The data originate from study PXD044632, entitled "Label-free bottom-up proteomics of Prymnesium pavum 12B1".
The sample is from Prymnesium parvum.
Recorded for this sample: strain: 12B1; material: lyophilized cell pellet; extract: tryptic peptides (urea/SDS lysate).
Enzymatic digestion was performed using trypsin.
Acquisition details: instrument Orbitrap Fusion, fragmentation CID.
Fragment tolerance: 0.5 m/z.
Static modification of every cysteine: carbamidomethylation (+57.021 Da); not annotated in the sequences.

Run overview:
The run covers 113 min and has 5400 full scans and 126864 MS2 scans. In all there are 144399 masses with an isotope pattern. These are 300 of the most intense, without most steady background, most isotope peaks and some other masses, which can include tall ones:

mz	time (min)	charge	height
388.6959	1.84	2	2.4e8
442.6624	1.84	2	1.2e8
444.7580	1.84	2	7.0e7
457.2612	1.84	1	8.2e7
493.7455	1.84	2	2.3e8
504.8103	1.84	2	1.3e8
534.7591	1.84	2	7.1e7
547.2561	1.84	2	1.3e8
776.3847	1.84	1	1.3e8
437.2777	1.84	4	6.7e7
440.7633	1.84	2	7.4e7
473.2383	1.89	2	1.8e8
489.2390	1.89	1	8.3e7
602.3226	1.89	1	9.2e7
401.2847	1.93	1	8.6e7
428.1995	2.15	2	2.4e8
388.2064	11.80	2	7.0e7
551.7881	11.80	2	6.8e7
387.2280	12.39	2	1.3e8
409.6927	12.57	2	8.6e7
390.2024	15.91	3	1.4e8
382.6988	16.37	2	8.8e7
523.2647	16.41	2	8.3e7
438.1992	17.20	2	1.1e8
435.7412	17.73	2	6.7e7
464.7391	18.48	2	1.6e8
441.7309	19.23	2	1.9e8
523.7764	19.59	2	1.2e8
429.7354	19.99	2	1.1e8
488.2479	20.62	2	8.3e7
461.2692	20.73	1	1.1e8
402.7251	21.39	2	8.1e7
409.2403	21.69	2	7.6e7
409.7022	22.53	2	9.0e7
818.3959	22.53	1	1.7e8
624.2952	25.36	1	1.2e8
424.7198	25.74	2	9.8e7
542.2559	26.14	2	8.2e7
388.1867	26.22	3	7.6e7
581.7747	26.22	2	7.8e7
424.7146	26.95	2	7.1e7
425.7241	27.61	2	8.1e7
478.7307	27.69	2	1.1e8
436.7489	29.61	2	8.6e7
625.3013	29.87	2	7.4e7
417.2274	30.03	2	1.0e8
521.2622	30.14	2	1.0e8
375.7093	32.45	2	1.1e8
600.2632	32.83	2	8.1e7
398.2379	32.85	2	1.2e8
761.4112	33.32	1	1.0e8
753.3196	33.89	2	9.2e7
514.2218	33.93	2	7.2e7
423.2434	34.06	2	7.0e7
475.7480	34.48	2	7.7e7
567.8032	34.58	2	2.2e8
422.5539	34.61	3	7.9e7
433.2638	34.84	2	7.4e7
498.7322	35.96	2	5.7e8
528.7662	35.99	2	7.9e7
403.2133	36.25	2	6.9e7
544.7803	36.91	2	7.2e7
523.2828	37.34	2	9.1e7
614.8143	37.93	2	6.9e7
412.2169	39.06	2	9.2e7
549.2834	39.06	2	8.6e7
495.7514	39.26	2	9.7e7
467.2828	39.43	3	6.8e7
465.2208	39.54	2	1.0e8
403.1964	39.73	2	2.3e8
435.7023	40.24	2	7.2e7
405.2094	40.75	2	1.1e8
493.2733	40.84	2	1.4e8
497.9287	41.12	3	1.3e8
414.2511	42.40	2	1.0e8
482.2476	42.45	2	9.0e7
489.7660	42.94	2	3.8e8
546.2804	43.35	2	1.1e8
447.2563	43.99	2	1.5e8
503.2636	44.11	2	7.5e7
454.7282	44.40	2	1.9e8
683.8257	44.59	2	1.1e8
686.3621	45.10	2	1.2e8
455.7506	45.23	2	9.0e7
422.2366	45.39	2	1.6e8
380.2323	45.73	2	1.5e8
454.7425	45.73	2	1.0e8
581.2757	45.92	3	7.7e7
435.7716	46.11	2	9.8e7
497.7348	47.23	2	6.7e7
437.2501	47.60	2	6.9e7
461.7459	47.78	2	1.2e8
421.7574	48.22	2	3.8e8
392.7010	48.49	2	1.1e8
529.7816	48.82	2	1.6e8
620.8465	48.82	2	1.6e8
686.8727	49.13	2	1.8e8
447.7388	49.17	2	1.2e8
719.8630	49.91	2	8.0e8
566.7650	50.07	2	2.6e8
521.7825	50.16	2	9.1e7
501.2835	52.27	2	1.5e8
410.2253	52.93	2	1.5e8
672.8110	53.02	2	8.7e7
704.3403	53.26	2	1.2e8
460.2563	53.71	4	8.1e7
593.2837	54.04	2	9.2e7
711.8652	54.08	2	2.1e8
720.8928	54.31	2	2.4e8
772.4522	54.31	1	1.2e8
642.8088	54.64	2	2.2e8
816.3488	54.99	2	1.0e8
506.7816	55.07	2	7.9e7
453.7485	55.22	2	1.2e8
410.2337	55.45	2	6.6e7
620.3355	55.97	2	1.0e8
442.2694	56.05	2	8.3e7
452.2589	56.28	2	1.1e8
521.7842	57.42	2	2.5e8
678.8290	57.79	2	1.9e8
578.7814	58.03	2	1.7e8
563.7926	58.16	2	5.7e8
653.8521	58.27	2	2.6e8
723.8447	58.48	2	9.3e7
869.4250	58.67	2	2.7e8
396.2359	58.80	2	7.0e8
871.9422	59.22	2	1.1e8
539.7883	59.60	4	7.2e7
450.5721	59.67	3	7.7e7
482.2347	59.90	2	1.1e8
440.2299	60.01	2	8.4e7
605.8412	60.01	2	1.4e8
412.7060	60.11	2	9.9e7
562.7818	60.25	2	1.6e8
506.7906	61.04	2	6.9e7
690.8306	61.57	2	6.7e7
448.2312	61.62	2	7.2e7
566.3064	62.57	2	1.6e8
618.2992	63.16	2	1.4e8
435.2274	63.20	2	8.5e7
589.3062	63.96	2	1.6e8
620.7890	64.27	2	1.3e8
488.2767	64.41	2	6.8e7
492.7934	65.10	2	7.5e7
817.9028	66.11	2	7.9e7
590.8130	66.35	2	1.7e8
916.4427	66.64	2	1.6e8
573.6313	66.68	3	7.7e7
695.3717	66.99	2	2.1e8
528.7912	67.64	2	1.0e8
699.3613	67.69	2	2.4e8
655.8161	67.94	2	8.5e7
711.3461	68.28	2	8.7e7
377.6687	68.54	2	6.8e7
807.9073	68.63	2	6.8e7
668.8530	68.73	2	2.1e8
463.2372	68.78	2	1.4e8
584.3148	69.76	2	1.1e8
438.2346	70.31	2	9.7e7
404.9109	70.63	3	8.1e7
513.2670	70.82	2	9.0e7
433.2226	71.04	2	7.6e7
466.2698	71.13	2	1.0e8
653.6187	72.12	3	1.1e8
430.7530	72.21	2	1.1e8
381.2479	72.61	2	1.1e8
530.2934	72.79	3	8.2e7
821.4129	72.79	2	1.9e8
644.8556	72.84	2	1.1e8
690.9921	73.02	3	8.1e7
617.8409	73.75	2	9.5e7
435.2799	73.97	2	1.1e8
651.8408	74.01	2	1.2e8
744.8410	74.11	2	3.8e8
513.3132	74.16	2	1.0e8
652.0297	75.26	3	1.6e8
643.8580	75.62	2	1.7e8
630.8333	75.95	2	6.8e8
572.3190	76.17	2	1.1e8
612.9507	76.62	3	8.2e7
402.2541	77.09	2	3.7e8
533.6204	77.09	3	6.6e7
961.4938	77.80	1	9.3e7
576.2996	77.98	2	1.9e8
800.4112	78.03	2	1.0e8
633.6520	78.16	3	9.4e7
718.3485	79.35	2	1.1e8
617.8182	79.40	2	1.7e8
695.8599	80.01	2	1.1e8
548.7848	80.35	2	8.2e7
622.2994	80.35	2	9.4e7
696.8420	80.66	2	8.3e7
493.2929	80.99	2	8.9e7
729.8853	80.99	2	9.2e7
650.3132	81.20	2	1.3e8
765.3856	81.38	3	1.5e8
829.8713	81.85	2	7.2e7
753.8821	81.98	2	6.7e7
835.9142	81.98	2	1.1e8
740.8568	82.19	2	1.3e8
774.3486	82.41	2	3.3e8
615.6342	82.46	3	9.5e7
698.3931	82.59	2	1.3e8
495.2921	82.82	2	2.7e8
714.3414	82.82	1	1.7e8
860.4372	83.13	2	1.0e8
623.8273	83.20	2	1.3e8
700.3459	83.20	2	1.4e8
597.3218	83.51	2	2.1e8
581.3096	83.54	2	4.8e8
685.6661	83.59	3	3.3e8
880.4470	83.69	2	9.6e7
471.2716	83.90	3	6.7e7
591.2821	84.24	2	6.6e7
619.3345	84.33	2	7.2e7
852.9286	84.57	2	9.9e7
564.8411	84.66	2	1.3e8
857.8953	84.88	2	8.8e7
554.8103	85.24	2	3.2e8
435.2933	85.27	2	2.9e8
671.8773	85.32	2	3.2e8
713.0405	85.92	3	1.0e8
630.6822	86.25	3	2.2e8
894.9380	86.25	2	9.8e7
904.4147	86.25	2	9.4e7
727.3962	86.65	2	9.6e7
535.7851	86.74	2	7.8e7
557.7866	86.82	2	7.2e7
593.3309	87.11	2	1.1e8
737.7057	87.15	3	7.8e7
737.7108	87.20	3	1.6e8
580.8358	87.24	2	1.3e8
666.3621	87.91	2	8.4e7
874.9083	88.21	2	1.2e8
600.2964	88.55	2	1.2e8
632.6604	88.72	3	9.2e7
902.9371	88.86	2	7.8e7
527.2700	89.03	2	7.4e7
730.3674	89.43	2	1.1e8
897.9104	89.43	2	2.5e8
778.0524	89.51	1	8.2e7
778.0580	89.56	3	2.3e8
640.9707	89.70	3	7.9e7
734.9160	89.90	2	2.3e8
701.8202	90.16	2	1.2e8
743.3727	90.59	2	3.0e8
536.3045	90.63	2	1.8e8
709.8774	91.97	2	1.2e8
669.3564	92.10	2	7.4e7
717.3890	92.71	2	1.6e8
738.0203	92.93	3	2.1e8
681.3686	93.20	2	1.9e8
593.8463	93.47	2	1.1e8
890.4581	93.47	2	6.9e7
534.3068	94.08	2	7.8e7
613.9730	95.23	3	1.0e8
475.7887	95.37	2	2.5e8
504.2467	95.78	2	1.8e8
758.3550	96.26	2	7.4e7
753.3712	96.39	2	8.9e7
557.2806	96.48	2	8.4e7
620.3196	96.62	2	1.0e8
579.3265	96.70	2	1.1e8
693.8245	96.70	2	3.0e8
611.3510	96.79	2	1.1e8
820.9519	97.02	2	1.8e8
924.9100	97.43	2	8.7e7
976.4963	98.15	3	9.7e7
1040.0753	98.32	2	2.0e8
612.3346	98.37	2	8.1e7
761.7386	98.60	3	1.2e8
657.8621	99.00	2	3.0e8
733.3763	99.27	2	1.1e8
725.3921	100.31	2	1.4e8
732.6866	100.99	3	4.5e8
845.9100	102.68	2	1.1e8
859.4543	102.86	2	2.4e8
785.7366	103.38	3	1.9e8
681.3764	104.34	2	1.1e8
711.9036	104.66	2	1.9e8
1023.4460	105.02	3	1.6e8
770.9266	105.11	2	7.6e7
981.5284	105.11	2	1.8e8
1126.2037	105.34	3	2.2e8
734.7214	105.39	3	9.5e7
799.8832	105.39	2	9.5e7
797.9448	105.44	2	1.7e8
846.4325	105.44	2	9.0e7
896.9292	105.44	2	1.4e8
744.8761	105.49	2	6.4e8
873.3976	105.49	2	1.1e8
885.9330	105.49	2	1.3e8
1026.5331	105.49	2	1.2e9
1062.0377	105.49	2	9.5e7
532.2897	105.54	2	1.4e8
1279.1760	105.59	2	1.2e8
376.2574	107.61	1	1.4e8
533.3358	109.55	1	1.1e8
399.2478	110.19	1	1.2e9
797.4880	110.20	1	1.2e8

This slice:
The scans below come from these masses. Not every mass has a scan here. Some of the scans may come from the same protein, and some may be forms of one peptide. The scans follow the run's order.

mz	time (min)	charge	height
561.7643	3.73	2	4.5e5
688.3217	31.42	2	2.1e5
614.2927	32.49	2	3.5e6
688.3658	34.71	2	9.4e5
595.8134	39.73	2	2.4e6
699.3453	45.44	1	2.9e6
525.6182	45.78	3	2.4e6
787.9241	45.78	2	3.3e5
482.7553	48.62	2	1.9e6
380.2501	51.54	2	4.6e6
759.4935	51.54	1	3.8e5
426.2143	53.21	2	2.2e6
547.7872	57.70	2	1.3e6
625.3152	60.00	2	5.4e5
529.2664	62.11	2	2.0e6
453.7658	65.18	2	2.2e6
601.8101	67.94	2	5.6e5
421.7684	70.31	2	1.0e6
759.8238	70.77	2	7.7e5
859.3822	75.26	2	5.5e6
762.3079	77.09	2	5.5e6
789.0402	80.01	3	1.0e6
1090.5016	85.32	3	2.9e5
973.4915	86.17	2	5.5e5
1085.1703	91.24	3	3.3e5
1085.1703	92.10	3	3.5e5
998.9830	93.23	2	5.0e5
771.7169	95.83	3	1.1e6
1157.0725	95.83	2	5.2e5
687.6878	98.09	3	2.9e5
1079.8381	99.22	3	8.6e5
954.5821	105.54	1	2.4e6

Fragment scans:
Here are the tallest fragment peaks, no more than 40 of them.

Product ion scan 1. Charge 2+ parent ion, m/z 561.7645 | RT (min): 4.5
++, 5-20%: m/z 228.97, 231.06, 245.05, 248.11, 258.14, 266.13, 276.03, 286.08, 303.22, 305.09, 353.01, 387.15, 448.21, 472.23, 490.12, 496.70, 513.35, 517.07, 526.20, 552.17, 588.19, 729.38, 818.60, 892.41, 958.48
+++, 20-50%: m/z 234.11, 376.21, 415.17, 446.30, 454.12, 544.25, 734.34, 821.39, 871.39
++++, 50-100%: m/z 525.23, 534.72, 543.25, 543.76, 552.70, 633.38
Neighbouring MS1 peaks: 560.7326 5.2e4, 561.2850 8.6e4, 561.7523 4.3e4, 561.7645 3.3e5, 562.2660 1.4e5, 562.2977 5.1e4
Proposed sequence: ETASTAGEAASK
Match confidence: 99%
Fragment matches:
231.06: b2
234.11: y2
305.09: y3
376.21: y4
472.23: b5-H2O
490.12: b5
543.25: b6-H2O
552.70: parent-H2O 2+
633.38: y7
734.34: y8
821.39: y9
871.39: b10-H2O
892.41: y10
958.48: b11-H2O

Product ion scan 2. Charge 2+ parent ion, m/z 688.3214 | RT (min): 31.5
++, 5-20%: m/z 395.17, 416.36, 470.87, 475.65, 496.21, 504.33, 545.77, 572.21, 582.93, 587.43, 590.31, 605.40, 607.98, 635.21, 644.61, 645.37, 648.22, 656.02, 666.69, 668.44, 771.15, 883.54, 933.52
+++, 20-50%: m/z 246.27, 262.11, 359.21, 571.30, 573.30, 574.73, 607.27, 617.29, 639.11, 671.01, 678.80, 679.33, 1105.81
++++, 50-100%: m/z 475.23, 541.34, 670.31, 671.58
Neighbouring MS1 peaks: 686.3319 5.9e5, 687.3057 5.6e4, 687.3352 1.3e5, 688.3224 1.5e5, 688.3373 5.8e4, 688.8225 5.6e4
Proposed sequence: AAQGDEAQTELSR
Match confidence: 99%
Fragment matches:
262.11: y2
504.33: y4
587.43: y5-H2O
605.40: y5
617.29: y11 2+
679.33: parent-H2O 2+
771.15: b8
933.52: y8

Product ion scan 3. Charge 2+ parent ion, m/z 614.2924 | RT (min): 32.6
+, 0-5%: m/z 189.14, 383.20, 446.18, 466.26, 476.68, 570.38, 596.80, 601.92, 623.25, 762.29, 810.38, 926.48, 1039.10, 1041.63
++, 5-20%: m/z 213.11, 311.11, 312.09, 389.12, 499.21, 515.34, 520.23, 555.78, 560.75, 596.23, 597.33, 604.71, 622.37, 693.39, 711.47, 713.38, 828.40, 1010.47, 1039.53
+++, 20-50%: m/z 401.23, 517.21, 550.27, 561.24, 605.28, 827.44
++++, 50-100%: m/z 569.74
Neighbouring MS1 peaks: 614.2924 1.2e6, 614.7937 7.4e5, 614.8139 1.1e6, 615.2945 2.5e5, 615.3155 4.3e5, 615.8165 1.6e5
Proposed sequence: ADDSKPVNPDVA
Match confidence: 99%
Fragment matches:
189.14: y2
383.20: y4-H2O
389.12: b4
401.23: y4
499.21: b5-H2O
515.34: y5
517.21: b5
520.23: b10 2+
569.74: b11 2+ or y11-H2O 2+
596.23: b6-H2O
605.28: parent-H2O 2+
693.39: y7-H2O
711.47: y7
713.38: b7
810.38: b8-NH3
827.44: b8
828.40: b8 isotope
926.48: y9
1039.53: b10
1041.63: y10

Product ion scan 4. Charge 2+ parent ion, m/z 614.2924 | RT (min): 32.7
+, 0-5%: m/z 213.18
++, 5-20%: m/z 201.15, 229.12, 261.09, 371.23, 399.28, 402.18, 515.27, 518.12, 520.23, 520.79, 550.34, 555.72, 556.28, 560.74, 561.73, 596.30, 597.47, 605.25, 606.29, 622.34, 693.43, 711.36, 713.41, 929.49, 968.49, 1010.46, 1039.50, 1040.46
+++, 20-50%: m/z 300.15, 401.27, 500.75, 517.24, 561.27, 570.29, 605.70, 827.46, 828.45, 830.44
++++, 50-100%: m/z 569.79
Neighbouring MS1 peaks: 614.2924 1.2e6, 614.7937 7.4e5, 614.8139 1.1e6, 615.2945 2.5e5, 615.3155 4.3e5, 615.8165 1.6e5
The same precursor as scan 3 and at about the same time. Shared peaks include scan 3's b5, b7, b8, b10, b10 2+, y4, y5 and y7.
Proposed sequence: ADDSKPVNPDVA
Match confidence: 99%
Fragment matches:
371.23: b4-H2O
401.27: y4
402.18: y4 isotope
515.27: y5
517.24: b5
518.12: b5 isotope
520.23: b10 2+
569.79: b11 2+ or y11-H2O 2+
605.25: parent-H2O 2+
693.43: y7-H2O
711.36: y7
713.41: b7
827.46: b8
828.45: b8 isotope
1039.50: b10
1040.46: b10 isotope

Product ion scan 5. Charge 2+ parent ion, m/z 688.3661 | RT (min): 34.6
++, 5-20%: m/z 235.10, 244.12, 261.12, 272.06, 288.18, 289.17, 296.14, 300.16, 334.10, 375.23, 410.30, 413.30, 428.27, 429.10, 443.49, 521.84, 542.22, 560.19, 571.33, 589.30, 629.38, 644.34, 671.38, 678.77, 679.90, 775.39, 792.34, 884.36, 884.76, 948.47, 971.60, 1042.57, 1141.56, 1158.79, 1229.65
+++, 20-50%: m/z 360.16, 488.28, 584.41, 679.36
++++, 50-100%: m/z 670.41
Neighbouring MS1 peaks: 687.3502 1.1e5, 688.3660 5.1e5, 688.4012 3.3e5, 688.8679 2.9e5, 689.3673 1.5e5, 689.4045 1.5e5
Proposed sequence: YAVASNADRPLAK
Match confidence: 99%
Fragment matches:
235.10: b2
334.10: b3
410.30: y4-H2O
428.27: y4
521.84: y10 2+
571.33: y11 2+
584.41: y5
589.30: b6-NH3
679.36: parent-H2O 2+
775.39: b8-NH3
792.34: b8
884.36: y8
948.47: b9
971.60: y9
1042.57: y10
1141.56: y11 or b11-NH3
1158.79: b11
1229.65: b12

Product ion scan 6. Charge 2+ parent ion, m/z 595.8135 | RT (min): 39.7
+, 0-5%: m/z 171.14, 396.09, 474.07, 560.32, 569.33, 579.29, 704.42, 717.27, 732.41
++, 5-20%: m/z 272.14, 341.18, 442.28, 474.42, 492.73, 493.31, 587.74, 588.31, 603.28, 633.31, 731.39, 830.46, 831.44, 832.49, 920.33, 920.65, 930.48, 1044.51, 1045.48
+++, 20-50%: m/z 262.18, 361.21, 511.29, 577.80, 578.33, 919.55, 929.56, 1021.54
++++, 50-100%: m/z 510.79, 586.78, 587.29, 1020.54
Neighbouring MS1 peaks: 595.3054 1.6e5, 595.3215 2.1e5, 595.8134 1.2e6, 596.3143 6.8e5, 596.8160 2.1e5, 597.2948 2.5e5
Proposed sequence: AVTSTQELVDK
Match confidence: 99%
Fragment matches:
171.14: b2
262.18: y2
272.14: b3
341.18: b4-H2O
361.21: y3
442.28: b5-H2O
474.42: y4
510.79: y9 2+
586.78: parent-H2O 2+
588.31: b6
603.28: y5
717.27: b7
731.39: y6
732.41: y6 isotope
830.46: b8
831.44: b8 isotope
832.49: y7
919.55: y8
929.56: b9
930.48: b9 isotope
1020.54: y9
1021.54: y9 isotope
1044.51: b10

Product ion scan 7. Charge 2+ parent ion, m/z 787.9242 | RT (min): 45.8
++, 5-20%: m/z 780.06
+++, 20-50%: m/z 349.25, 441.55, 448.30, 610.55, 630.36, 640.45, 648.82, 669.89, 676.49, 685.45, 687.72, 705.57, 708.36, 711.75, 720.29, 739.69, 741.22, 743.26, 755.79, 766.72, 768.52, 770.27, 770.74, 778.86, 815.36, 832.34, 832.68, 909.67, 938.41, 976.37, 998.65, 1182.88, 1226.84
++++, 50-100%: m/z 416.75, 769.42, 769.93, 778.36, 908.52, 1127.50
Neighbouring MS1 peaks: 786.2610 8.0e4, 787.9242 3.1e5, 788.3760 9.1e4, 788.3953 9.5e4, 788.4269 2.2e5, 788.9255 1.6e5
Proposed sequence: VLQSTVDRVEVSSR
Match confidence: 90%
Fragment matches:
349.25: y3
416.75: y7 2+
448.30: y4
610.55: b6-H2O
676.49: y6
743.26: b7
778.86: parent-H2O 2+
832.34: y7
998.65: b9
1127.50: b10
1226.84: b11

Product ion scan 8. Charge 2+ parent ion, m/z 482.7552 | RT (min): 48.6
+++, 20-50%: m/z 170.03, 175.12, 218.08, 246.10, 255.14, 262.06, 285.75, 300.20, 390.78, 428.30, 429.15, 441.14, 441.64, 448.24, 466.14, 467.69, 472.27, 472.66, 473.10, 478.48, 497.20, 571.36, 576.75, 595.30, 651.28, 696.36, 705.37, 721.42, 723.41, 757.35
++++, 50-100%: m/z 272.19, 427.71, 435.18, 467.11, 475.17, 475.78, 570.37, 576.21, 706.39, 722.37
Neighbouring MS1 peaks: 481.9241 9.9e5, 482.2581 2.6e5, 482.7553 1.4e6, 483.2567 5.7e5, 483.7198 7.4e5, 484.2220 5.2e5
Proposed sequence: no reliable match

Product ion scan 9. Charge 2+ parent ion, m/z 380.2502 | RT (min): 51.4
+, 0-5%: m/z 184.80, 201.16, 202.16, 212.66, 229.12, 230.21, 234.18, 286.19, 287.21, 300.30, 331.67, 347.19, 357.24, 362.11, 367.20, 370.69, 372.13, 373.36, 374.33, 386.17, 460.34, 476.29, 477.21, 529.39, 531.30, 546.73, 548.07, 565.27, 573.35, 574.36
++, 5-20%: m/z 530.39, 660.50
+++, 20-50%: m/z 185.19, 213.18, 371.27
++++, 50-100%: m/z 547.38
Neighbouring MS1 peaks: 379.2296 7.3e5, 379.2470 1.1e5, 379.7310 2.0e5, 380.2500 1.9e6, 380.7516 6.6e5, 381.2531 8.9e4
Proposed sequence: VLSIISK
Match confidence: 95%
Fragment matches:
185.19: a2
213.18: b2
347.19: y3
371.27: parent-H2O 2+
460.34: y4
529.39: y5-H2O
530.39: y5-NH3
531.30: y5-NH3 isotope
547.38: y5
660.50: y6

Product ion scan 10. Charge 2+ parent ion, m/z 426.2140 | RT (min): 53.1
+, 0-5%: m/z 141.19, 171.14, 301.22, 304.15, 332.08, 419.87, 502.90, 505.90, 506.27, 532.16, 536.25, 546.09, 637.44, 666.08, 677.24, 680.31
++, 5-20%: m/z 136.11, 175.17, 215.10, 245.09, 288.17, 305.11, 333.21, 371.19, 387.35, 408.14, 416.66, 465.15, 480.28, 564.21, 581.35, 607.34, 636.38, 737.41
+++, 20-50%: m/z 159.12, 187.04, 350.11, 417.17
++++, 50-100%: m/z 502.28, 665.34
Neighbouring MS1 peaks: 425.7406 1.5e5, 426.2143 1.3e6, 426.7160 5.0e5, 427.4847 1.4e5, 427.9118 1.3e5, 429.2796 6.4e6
Proposed sequence: DAYDVIR
Match confidence: 99%
Fragment matches:
136.11: immonium Y
159.12: a2
175.17: y1
187.04: b2
288.17: y2
332.08: b3-H2O
333.21: y5 2+
350.11: b3
387.35: y3
417.17: parent-H2O 2+
465.15: b4
502.28: y4
536.25: a5
564.21: b5
665.34: y5
677.24: b6

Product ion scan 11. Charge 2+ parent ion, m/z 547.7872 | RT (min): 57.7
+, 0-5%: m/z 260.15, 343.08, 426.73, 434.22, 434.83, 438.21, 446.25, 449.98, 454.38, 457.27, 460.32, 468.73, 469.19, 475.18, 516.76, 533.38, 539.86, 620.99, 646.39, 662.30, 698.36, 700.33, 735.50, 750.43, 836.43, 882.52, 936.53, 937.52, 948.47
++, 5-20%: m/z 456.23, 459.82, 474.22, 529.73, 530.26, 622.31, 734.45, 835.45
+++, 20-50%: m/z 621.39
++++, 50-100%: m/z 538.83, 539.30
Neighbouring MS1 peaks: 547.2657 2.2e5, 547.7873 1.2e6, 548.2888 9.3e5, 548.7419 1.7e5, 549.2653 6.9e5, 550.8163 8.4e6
Proposed sequence: TGTTLPDYVK
Match confidence: 99%
Fragment matches:
260.15: b3
343.08: b4-H2O
456.23: b5-H2O
468.73: y8 2+
474.22: b5
475.18: b5 isotope
538.83: parent-H2O 2+
621.39: y5
622.31: y5 isotope
734.45: y6
735.50: y6 isotope
835.45: y7
836.43: y7 isotope
936.53: y8
937.52: y8 isotope
948.47: b9

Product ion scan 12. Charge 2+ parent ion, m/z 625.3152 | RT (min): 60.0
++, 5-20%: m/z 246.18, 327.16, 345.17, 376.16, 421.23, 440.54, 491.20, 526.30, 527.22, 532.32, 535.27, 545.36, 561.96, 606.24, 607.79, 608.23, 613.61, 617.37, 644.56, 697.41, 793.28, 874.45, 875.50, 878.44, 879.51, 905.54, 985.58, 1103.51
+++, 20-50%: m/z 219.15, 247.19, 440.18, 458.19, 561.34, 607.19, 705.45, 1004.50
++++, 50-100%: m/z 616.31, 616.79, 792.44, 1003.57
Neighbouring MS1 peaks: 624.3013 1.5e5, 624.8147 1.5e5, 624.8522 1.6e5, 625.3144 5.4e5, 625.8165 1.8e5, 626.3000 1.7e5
Proposed sequence: FVEDDSPTLVK
Match confidence: 95%
Fragment matches:
219.15: a2
246.18: y2
247.19: b2
376.16: b3
491.20: b4
606.24: b5
616.79: parent-H2O 2+
644.56: y6
874.45: y8
875.50: y8 isotope
985.58: y9-H2O
1003.57: y9
1103.51: b10

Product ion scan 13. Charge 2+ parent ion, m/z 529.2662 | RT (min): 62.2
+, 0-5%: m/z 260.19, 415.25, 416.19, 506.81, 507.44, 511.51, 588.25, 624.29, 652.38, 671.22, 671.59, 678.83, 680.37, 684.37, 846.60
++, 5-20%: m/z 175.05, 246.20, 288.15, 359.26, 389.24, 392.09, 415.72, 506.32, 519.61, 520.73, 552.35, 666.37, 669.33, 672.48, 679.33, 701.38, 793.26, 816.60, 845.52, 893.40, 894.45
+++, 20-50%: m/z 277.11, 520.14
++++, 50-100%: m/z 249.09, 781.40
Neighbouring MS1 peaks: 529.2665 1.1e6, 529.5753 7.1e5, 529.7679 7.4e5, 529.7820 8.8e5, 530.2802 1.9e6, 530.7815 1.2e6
Proposed sequence: YLDNYTIR
Match confidence: 99%
Fragment matches:
175.05: y1
249.09: a2
277.11: b2
288.15: y2
389.24: y3
392.09: b3
506.32: b4
520.14: parent-H2O 2+
552.35: y4
652.38: b5-NH3
666.37: y5
669.33: b5
781.40: y6
894.45: y7

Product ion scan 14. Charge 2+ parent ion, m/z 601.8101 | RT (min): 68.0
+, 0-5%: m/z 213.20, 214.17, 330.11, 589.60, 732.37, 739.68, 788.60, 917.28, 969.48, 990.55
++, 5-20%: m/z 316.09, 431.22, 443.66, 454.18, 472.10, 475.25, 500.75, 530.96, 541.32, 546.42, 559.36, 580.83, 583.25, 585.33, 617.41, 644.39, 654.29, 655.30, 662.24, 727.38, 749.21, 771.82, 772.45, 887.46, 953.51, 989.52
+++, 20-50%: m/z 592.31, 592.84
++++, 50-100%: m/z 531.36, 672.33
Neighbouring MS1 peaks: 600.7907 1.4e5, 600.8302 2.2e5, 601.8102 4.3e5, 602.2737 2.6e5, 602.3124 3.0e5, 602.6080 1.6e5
Proposed sequence: MALDQIPTTGR
Match confidence: 99%
Fragment matches:
214.17: y2-H2O
431.22: b4
500.75: y9 2+
531.36: y5
541.32: b5-H2O
559.36: b5
592.84: parent-H2O 2+
644.39: y6
654.29: b6-H2O
655.30: b6-NH3
672.33: b6
772.45: y7
887.46: y8
953.51: b9-H2O

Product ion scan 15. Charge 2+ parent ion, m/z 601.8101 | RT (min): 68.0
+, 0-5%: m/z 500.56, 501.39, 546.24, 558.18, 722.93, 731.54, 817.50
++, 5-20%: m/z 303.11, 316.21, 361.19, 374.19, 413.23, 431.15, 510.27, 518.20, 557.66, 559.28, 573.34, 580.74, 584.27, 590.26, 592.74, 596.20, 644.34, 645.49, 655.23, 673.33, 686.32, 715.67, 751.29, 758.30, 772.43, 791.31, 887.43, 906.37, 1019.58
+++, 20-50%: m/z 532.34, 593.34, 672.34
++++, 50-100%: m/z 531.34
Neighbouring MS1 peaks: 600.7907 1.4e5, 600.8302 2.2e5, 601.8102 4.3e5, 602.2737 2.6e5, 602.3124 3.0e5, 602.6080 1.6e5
Same precursor as scan 14 and at about the same time. The peaks in common include that scan's b4, b5, b6, y5, y6, y7 and y8.
Proposed sequence: MALDQIPTTGR
Match confidence: 99%
Fragment matches:
413.23: b4-H2O
431.15: b4
531.34: y5
532.34: y5 isotope
559.28: b5
592.74: parent-H2O 2+
644.34: y6
655.23: b6-NH3
672.34: b6
673.33: b6 isotope
751.29: b7-H2O
772.43: y7
887.43: y8

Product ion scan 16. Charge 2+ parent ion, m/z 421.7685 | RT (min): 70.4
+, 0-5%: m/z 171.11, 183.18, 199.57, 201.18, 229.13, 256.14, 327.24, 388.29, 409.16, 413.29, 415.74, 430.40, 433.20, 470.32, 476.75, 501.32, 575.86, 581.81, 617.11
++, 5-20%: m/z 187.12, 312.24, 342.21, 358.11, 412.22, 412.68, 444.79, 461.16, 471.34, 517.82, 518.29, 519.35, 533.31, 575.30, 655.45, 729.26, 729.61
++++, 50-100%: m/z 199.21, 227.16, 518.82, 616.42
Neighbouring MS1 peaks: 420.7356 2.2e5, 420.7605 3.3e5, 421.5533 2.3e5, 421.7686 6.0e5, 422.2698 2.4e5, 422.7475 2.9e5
Proposed sequence: LLDAGLIK
Match confidence: 99%
Fragment matches:
199.21: a2
227.16: b2
342.21: b3
412.68: parent-H2O 2+
430.40: y4
470.32: b5
501.32: y5
616.42: y6

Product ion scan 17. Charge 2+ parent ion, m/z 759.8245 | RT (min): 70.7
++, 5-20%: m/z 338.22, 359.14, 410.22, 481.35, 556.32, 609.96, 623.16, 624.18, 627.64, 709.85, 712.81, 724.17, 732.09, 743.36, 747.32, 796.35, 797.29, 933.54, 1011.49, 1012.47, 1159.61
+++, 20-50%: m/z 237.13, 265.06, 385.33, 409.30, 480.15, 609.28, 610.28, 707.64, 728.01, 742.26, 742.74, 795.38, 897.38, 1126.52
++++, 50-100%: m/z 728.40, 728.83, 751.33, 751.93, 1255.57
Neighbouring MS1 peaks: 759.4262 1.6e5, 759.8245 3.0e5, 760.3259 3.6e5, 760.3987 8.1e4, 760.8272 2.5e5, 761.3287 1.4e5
Proposed sequence: TYENDTWEAAYR
Match confidence: 99%
Fragment matches:
237.13: a2
265.06: b2
338.22: y2
409.30: y3
480.15: y4
609.28: y5
623.16: b5
724.17: b6
795.38: y6
1011.49: y8

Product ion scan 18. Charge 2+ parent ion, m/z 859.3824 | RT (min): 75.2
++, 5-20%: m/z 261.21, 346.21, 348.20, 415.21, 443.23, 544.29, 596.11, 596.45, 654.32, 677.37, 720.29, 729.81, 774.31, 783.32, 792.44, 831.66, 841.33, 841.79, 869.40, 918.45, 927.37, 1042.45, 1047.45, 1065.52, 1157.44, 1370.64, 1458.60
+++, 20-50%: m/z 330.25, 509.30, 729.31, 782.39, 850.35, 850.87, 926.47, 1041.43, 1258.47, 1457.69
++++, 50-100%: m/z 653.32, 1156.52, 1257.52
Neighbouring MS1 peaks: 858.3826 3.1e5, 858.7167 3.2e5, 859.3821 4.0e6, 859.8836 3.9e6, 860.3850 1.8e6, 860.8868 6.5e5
Proposed sequence: FLSITDDGSEGSYNGR
Match confidence: 99%
Fragment matches:
261.21: b2
330.25: b3-H2O
346.21: y3
348.20: b3
443.23: b4-H2O
509.30: y4
544.29: b5-H2O
596.45: y5
653.32: y6
654.32: y6 isotope
677.37: b6
729.31: y14 2+
774.31: b7-H2O
782.39: y7
783.32: y7 isotope
792.44: b7
831.66: b8-H2O
850.35: parent-H2O 2+
869.40: y8
918.45: b9-H2O
926.47: y9
927.37: y9 isotope
1041.43: y10
1042.45: y10 isotope
1047.45: b10-H2O
1065.52: b10
1156.52: y11
1157.44: y11 isotope
1257.52: y12
1258.47: y12 isotope
1370.64: y13
1457.69: y14
1458.60: y14 isotope

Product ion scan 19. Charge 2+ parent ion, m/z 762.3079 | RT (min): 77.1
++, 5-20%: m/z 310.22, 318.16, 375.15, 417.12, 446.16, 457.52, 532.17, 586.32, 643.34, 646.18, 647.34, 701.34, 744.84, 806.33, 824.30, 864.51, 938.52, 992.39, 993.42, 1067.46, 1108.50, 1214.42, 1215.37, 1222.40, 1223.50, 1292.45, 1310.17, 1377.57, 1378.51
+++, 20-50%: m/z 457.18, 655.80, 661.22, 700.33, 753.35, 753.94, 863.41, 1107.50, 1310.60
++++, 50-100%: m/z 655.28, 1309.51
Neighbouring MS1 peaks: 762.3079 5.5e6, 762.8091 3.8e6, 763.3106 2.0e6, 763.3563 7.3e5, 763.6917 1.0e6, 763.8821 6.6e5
Proposed sequence: DVSDDEYNEFYK
Match confidence: 99%
Fragment matches:
310.22: y2
417.12: b4
457.18: y3
532.17: b5
586.32: y4
643.34: b6-H2O
646.18: y10-H2O 2+
655.28: y10 2+
661.22: b6
700.33: y5
701.34: y5 isotope
753.35: parent-H2O 2+
806.33: b7-H2O
824.30: b7
863.41: y6
864.51: y6 isotope
938.52: b8
992.39: y7
993.42: y7 isotope
1067.46: b9
1107.50: y8
1108.50: y8 isotope
1214.42: b10
1215.37: b10 isotope
1222.40: y9
1223.50: y9 isotope
1292.45: y10-NH3
1309.51: y10
1377.57: b11
1378.51: b11 isotope

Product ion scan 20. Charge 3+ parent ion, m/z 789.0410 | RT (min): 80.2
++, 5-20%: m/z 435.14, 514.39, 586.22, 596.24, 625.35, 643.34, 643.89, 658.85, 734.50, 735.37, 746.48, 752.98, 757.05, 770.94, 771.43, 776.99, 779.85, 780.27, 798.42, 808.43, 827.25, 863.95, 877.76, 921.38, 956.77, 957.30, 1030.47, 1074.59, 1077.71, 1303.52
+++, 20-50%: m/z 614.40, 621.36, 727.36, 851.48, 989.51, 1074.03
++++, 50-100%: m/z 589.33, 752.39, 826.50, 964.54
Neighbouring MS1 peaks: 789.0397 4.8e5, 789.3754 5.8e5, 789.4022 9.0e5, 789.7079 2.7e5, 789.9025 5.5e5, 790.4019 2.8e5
Proposed sequence: FASFASSESNDKTGTTLPDYVK
Match confidence: 90%
Fragment matches:
435.14: b4-H2O
621.36: y5
734.50: y6
757.05: b15-H2O 2+
863.95: b17-H2O 2+
877.76: y16 2+
957.30: y18 2+
1030.47: y19 2+
1074.03: y20 2+

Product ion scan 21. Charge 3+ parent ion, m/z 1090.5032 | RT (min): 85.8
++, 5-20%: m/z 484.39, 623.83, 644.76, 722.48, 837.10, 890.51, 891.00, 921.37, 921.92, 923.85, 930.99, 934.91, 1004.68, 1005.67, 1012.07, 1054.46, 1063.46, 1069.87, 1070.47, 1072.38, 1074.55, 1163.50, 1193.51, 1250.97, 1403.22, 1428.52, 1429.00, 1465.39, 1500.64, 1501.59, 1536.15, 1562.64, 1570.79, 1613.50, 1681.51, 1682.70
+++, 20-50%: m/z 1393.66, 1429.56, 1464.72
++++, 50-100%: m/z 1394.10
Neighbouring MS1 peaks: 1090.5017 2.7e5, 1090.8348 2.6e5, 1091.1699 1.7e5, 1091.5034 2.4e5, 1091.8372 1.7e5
Proposed sequence: AQAAAAGNDDMM(ox)GGM(ox)GMSPNLEINPTHPVVLK
Match confidence: 25%
Lower-ranked matches: AQAAAAGNDDM(ox)MGGM(ox)GMSPNLEINPTHPVVLK - 25%; AQAAAAGNDDMM(ox)GGMGM(ox)SPNLEINPTHPVVLK - 15%; AQAAAAGNDDM(ox)MGGMGM(ox)SPNLEINPTHPVVLK - 15%; anything else - 20%
Too few site-determining ions to place the modification firmly.
Fragment matches for the first candidate:
484.39: b6
890.51: y8
923.85: y17 2+
1004.68: y9
1054.46: y20 2+
1163.50: b12
1193.51: y22 2+
1250.97: y23 2+
1394.10: y26 2+
1429.56: y27 2+
1464.72: y28 2+
1500.64: y29 2+
1536.15: y30 2+
1562.64: b31 2+
1570.79: y14

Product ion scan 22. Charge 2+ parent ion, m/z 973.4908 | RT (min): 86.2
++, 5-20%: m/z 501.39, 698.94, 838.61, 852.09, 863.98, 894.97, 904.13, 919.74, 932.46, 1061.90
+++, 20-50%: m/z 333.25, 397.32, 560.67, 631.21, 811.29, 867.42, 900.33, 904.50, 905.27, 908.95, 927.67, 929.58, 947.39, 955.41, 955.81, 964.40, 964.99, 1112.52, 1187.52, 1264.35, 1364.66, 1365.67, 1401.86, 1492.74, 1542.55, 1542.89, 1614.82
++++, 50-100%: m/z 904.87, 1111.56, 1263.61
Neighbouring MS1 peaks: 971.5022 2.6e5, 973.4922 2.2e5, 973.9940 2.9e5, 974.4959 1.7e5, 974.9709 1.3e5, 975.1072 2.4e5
Proposed sequence: IVLQQTSDEETNALAWK
Match confidence: 99%
Fragment matches:
333.25: y2
867.42: y15 2+ or b8-H2O
932.46: y8
964.40: parent-H2O 2+
1263.61: y11
1364.66: y12
1492.74: y13
1542.89: b14

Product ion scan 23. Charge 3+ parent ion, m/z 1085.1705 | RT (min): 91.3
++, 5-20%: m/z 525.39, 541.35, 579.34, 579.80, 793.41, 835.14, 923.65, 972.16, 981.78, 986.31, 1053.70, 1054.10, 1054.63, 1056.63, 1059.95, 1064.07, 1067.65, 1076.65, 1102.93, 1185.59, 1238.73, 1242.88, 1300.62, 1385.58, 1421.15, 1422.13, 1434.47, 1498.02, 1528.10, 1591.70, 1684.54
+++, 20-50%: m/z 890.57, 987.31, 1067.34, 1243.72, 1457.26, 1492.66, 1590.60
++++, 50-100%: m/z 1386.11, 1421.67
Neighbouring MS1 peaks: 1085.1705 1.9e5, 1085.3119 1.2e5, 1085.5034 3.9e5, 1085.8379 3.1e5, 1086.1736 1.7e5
Proposed sequence: AQAAAAGNDDMMGGM(ox)GMSPNLEINPTHPVVLK
Match confidence: 45%
Lower-ranked matches: AQAAAAGNDDMMGGMGM(ox)SPNLEINPTHPVVLK - 25%; AQAAAAGNDDM(ox)MGGMGMSPNLEINPTHPVVLK - 10%; AQAAAAGNDDMM(ox)GGMGMSPNLEINPTHPVVLK - 5%
Too few site-determining ions to place the modification firmly.
Fragment matches for the first candidate:
541.35: b7
793.41: y7
890.57: y8
923.65: y17 2+
1054.10: y20 2+
1059.95: b22-H2O 2+
1242.88: y23 2+
1386.11: y26 2+
1421.15: y27 2+
1492.66: y29 2+
1498.02: b30 2+
1528.10: y30 2+

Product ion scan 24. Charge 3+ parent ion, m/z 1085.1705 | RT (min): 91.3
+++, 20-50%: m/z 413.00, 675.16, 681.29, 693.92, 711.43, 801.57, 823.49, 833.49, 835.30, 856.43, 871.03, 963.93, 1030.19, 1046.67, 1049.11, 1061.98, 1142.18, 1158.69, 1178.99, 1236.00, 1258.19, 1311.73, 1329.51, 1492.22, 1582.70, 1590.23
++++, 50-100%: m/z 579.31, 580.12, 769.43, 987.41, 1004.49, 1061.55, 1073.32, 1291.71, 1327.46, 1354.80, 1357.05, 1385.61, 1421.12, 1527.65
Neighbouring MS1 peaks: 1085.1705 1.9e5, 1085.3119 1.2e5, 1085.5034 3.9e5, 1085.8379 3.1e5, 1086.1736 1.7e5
Proposed sequence: AQAAAAGNDDM(ox)MGGMGMSPNLEINPTHPVVLK
Match confidence: 20%
Lower-ranked matches: AQAAAAGNDDMM(ox)GGMGMSPNLEINPTHPVVLK - 15%; AQAAAAGNDDMMGGMGM(ox)SPNLEINPTHPVVLK - 15%; AQAAAAGNDDMMGGM(ox)GMSPNLEINPTHPVVLK - 10%; anything else - 40%
Too few site-determining ions to place the modification firmly.
Fragment matches for the first candidate:
833.49: b18-H2O 2+
1004.49: y9 or b21 2+
1061.55: y31 3+
1357.05: y25 2+
1385.61: y26 2+
1421.12: y27 2+
1492.22: y29 2+
1527.65: y30 2+

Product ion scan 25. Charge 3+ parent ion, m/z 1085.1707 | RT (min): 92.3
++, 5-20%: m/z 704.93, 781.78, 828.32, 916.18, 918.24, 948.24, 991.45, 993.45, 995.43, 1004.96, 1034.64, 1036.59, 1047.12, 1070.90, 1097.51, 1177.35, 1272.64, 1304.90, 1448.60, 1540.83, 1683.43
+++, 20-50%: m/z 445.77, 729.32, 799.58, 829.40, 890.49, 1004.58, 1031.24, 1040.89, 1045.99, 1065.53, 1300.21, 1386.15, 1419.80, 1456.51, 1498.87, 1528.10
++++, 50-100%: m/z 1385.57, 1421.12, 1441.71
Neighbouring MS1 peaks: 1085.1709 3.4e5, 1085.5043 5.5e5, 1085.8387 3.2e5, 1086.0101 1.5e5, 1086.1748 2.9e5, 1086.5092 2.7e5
Proposed sequence: AQAAAAGNDDM(ox)MGGMGMSPNLEINPTHPVVLK
Match confidence: 45%
Lower-ranked matches: AQAAAAGNDDMM(ox)GGMGMSPNLEINPTHPVVLK - 40%; anything else - 15%
Too few site-determining ions to place the modification firmly.
Fragment matches for the first candidate:
445.77: y8 2+
704.93: b15 2+
829.40: y15 2+
890.49: y8
948.24: b20 2+ or y27 3+
995.43: y29 3+ or b21-H2O 2+
1004.58: y9 or b21 2+
1045.99: y20 2+
1272.64: b26-H2O 2+
1300.21: y24 2+
1385.57: y26 2+
1421.12: y27 2+
1456.51: y28 2+
1528.10: y30 2+
1683.43: b18

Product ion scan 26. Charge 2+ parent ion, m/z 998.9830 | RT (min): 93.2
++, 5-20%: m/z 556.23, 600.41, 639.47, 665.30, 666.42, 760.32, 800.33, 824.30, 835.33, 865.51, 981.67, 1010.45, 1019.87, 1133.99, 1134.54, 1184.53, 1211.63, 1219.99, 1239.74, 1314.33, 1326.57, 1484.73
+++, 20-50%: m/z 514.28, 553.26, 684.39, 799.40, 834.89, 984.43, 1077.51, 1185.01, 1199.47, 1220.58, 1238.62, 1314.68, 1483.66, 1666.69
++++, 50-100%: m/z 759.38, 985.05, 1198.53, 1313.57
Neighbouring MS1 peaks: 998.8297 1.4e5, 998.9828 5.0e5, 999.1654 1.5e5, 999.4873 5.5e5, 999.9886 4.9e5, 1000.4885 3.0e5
Proposed sequence: SIELAGLDPDNLPESDPSK
Match confidence: 90%
Fragment matches:
514.28: b5
553.26: b6-H2O
666.42: b7-H2O
684.39: b7
759.38: y7
760.32: y7 isotope
799.40: b8
800.33: b8 isotope
834.89: y16 2+
1198.53: y11
1199.47: y11 isotope
1220.58: b12-H2O
1238.62: b12
1239.74: b12 isotope
1313.57: y12
1483.66: y14
1484.73: y14 isotope
1666.69: b16

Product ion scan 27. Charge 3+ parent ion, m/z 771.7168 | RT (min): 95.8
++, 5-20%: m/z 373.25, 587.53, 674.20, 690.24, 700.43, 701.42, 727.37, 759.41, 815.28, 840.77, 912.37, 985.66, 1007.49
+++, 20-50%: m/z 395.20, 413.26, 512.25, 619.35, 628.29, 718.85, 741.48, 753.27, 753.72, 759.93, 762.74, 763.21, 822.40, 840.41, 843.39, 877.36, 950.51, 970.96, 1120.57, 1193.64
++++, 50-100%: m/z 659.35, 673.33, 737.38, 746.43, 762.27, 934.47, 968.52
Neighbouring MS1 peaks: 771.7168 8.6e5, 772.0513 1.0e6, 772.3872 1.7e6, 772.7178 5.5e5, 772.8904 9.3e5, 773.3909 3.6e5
Proposed sequence: LTASPSALVQPQWGMSPQMQR
Match confidence: 99%
Fragment matches:
373.25: b4
628.29: b7
659.35: y5
673.33: y11 2+
690.24: b13 2+
718.85: b14 2+
737.38: y12 2+
741.48: b8
746.43: y6
822.40: b9-H2O
840.41: b9
843.39: y14 2+
877.36: y7
934.47: y8
950.51: b10-H2O
968.52: b10
970.96: y17 2+
1120.57: y9
1193.64: b12

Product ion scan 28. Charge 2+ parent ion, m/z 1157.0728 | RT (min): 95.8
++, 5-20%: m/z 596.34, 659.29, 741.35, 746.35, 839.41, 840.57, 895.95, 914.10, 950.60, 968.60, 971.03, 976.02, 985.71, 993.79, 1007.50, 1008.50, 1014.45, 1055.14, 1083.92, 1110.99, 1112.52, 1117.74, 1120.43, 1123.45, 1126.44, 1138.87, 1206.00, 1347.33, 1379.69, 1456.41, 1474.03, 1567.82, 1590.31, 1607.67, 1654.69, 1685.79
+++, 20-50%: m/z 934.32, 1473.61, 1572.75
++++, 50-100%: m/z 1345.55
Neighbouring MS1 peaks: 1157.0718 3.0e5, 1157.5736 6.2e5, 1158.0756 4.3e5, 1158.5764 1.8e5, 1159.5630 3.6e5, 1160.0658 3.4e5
Same neutral mass as scan 27, at another charge and at about the same time. The peaks in common include scan 27's b8, b9, b10, y5, y6, y8, y9 and y17 2+.
Proposed sequence: LTASPSALVQPQWGMSPQMQR
Match confidence: 99%
Fragment matches:
659.29: y5
741.35: b8
746.35: y6
840.57: b9
934.32: y8
950.60: b10-H2O
968.60: b10
971.03: y17 2+
1014.45: y18 2+
1120.43: y9
1345.55: y11
1379.69: b13
1473.61: y12
1567.82: b15
1572.75: y13
1654.69: b16
1685.79: y14

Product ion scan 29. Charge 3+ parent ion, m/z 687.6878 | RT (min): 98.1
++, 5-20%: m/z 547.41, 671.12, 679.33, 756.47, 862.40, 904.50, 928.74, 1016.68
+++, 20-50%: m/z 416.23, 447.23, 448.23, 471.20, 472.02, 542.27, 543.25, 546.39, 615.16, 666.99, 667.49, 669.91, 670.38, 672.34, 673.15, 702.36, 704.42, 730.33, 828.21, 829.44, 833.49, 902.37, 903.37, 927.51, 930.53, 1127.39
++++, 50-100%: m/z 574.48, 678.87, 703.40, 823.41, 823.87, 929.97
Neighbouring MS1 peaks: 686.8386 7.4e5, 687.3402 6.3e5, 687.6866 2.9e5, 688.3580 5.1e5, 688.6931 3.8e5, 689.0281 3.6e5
Proposed sequence: TTNVWETVNVAKPLWM(ox)R
Match confidence: 90%
Fragment matches:
416.23: b4
615.16: y10 2+
672.34: b12 2+
730.33: y12 2+
823.87: y13 2+
929.97: y15 2+
1016.68: y8

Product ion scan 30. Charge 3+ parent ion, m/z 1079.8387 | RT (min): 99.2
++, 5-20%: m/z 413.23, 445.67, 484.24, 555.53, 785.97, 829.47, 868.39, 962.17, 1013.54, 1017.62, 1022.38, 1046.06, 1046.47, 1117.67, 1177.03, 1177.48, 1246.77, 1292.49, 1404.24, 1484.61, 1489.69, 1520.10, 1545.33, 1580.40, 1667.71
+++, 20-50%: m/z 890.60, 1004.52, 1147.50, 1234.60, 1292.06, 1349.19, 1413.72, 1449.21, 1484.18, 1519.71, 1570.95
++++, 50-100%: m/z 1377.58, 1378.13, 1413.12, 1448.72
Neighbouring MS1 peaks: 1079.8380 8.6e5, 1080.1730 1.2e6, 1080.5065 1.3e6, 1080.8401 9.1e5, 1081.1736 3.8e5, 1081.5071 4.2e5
Proposed sequence: AQAAAAGNDDMMGGMGMSPNLEINPTHPVVLK
Match confidence: 99%
Fragment matches:
413.23: b5
484.24: b6
555.53: y5
785.97: y14 2+
829.47: y15 2+
868.39: b10-NH3
890.60: y8
1004.52: y9
1013.54: y30 3+
1017.62: y19 2+
1046.06: y20 2+
1117.67: y10 or b23 2+
1147.50: b12
1177.03: y22 2+
1234.60: y23 2+
1246.77: y11
1292.06: y24 2+
1349.19: y25 2+
1377.58: y26 2+
1404.24: y27-H2O 2+
1413.12: y27 2+
1448.72: y28 2+
1484.18: y29 2+
1489.69: b30 2+
1519.71: y30 2+
1570.95: y14
1667.71: b18

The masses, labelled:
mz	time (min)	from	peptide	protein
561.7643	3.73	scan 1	ETASTAGEAASK	Uncharacterized protein (A0AB34IUK6)
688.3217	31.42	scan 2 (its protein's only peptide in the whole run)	AAQGDEAQTELSR	USP domain-containing protein (A0AB34IGW8) (rests on one peptide)
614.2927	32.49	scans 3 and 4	ADDSKPVNPDVA	Histidine kinase/HSP90-like ATPase domain-containing protein (A0AB34JB56)
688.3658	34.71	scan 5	YAVASNADRPLAK	NADP-dependent oxidoreductase domain-containing protein (A0AB34J1F0)
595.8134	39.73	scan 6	AVTSTQELVDK	Nitronate monooxygenase domain-containing protein (A0AB34JET3)
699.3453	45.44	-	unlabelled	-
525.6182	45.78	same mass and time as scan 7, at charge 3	VLQSTVDRVEVSSR	Histidine kinase/HSP90-like ATPase domain-containing protein (A0AB34JB56)
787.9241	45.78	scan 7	VLQSTVDRVEVSSR	Histidine kinase/HSP90-like ATPase domain-containing protein (A0AB34JB56)
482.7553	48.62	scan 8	unlabelled	-
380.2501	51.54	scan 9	VLSIISK	Histidine kinase/HSP90-like ATPase domain-containing protein (A0AB34JB56)
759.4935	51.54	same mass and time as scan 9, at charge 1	VLSIISK	Histidine kinase/HSP90-like ATPase domain-containing protein (A0AB34JB56)
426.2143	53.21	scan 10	DAYDVIR	Uncharacterized protein (A0AB34IUK6)
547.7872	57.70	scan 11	TGTTLPDYVK	Histidine kinase/HSP90-like ATPase domain-containing protein (A0AB34JB56)
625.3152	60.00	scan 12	FVEDDSPTLVK	Uncharacterized protein (A0AB34K470)
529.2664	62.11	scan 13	YLDNYTIR	Histidine kinase/HSP90-like ATPase domain-containing protein (A0AB34JB56)
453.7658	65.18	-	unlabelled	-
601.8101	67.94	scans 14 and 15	MALDQIPTTGR	UDP-N-acetylglucosamine--peptide N-acetylglucosaminyltransferase SPINDLY (A0AB34K5U3)
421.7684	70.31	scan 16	LLDAGLIK	NADP-dependent oxidoreductase domain-containing protein (A0AB34J1F0)
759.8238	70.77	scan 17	TYENDTWEAAYR	NADP-dependent oxidoreductase domain-containing protein (A0AB34J1F0)
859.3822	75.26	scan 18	FLSITDDGSEGSYNGR	Histidine kinase/HSP90-like ATPase domain-containing protein (A0AB34JB56)
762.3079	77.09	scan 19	DVSDDEYNEFYK	Histidine kinase/HSP90-like ATPase domain-containing protein (A0AB34JB56)
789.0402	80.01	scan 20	FASFASSESNDKTGTTLPDYVK	Histidine kinase/HSP90-like ATPase domain-containing protein (A0AB34JB56)
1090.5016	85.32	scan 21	AQAAAAGNDDMM(ox)GGM(ox)GMSPNLEINPTHPVVLK (only a guess)	Histidine kinase/HSP90-like ATPase domain-containing protein (A0AB34JB56), if the peptide is right
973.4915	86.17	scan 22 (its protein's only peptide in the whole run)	IVLQQTSDEETNALAWK	Uncharacterized protein (A0AB34JC56) (rests on one peptide)
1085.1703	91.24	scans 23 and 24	AQAAAAGNDDMMGGM(ox)GMSPNLEINPTHPVVLK (site uncertain)	Histidine kinase/HSP90-like ATPase domain-containing protein (A0AB34JB56)
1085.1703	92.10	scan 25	AQAAAAGNDDM(ox)MGGMGMSPNLEINPTHPVVLK (only a guess)	Histidine kinase/HSP90-like ATPase domain-containing protein (A0AB34JB56), if the peptide is right
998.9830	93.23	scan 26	SIELAGLDPDNLPESDPSK	Nitronate monooxygenase domain-containing protein (A0AB34JET3)
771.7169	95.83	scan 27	LTASPSALVQPQWGMSPQMQR	Histidine kinase/HSP90-like ATPase domain-containing protein (A0AB34JB56)
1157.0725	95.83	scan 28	LTASPSALVQPQWGMSPQMQR	Histidine kinase/HSP90-like ATPase domain-containing protein (A0AB34JB56)
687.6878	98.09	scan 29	TTNVWETVNVAKPLWM(ox)R	Histidine kinase/HSP90-like ATPase domain-containing protein (A0AB34JB56)
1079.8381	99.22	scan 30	AQAAAAGNDDMMGGMGMSPNLEINPTHPVVLK	Histidine kinase/HSP90-like ATPase domain-containing protein (A0AB34JB56)
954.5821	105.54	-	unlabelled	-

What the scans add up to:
- Scans 1 and 10: 2 peptides of Uncharacterized protein (AB1Y20_008690, A0AB34IUK6). These scans cover residues 82-93 and 254-260 of its 299 residues.
- Scans 3, 4, 7, 9, 11, 13, 18, 19, 20, 23, 27, 28, 29 and 30: 11 peptides of Histidine kinase/HSP90-like ATPase domain-containing protein (AB1Y20_002618, A0AB34JB56). These scans cover residues 147-162, 284-291, 338-354, 358-369, 466-472, 520-541, 638-672, 676-707 and 803-814 of its 814 residues. Scans 21, 24 and 25 may belong here too.
- Scans 5, 16 and 17: 3 peptides of NADP-dependent oxidoreductase domain-containing protein (AB1Y20_006665, A0AB34J1F0). These scans cover residues 216-223, 263-274 and 300-312 of its 446 residues.
- Scans 6 and 26: 2 peptides of Nitronate monooxygenase domain-containing protein (AB1Y20_023529, A0AB34JET3). These scans cover residues 249-267 and 297-307 of its 321 residues.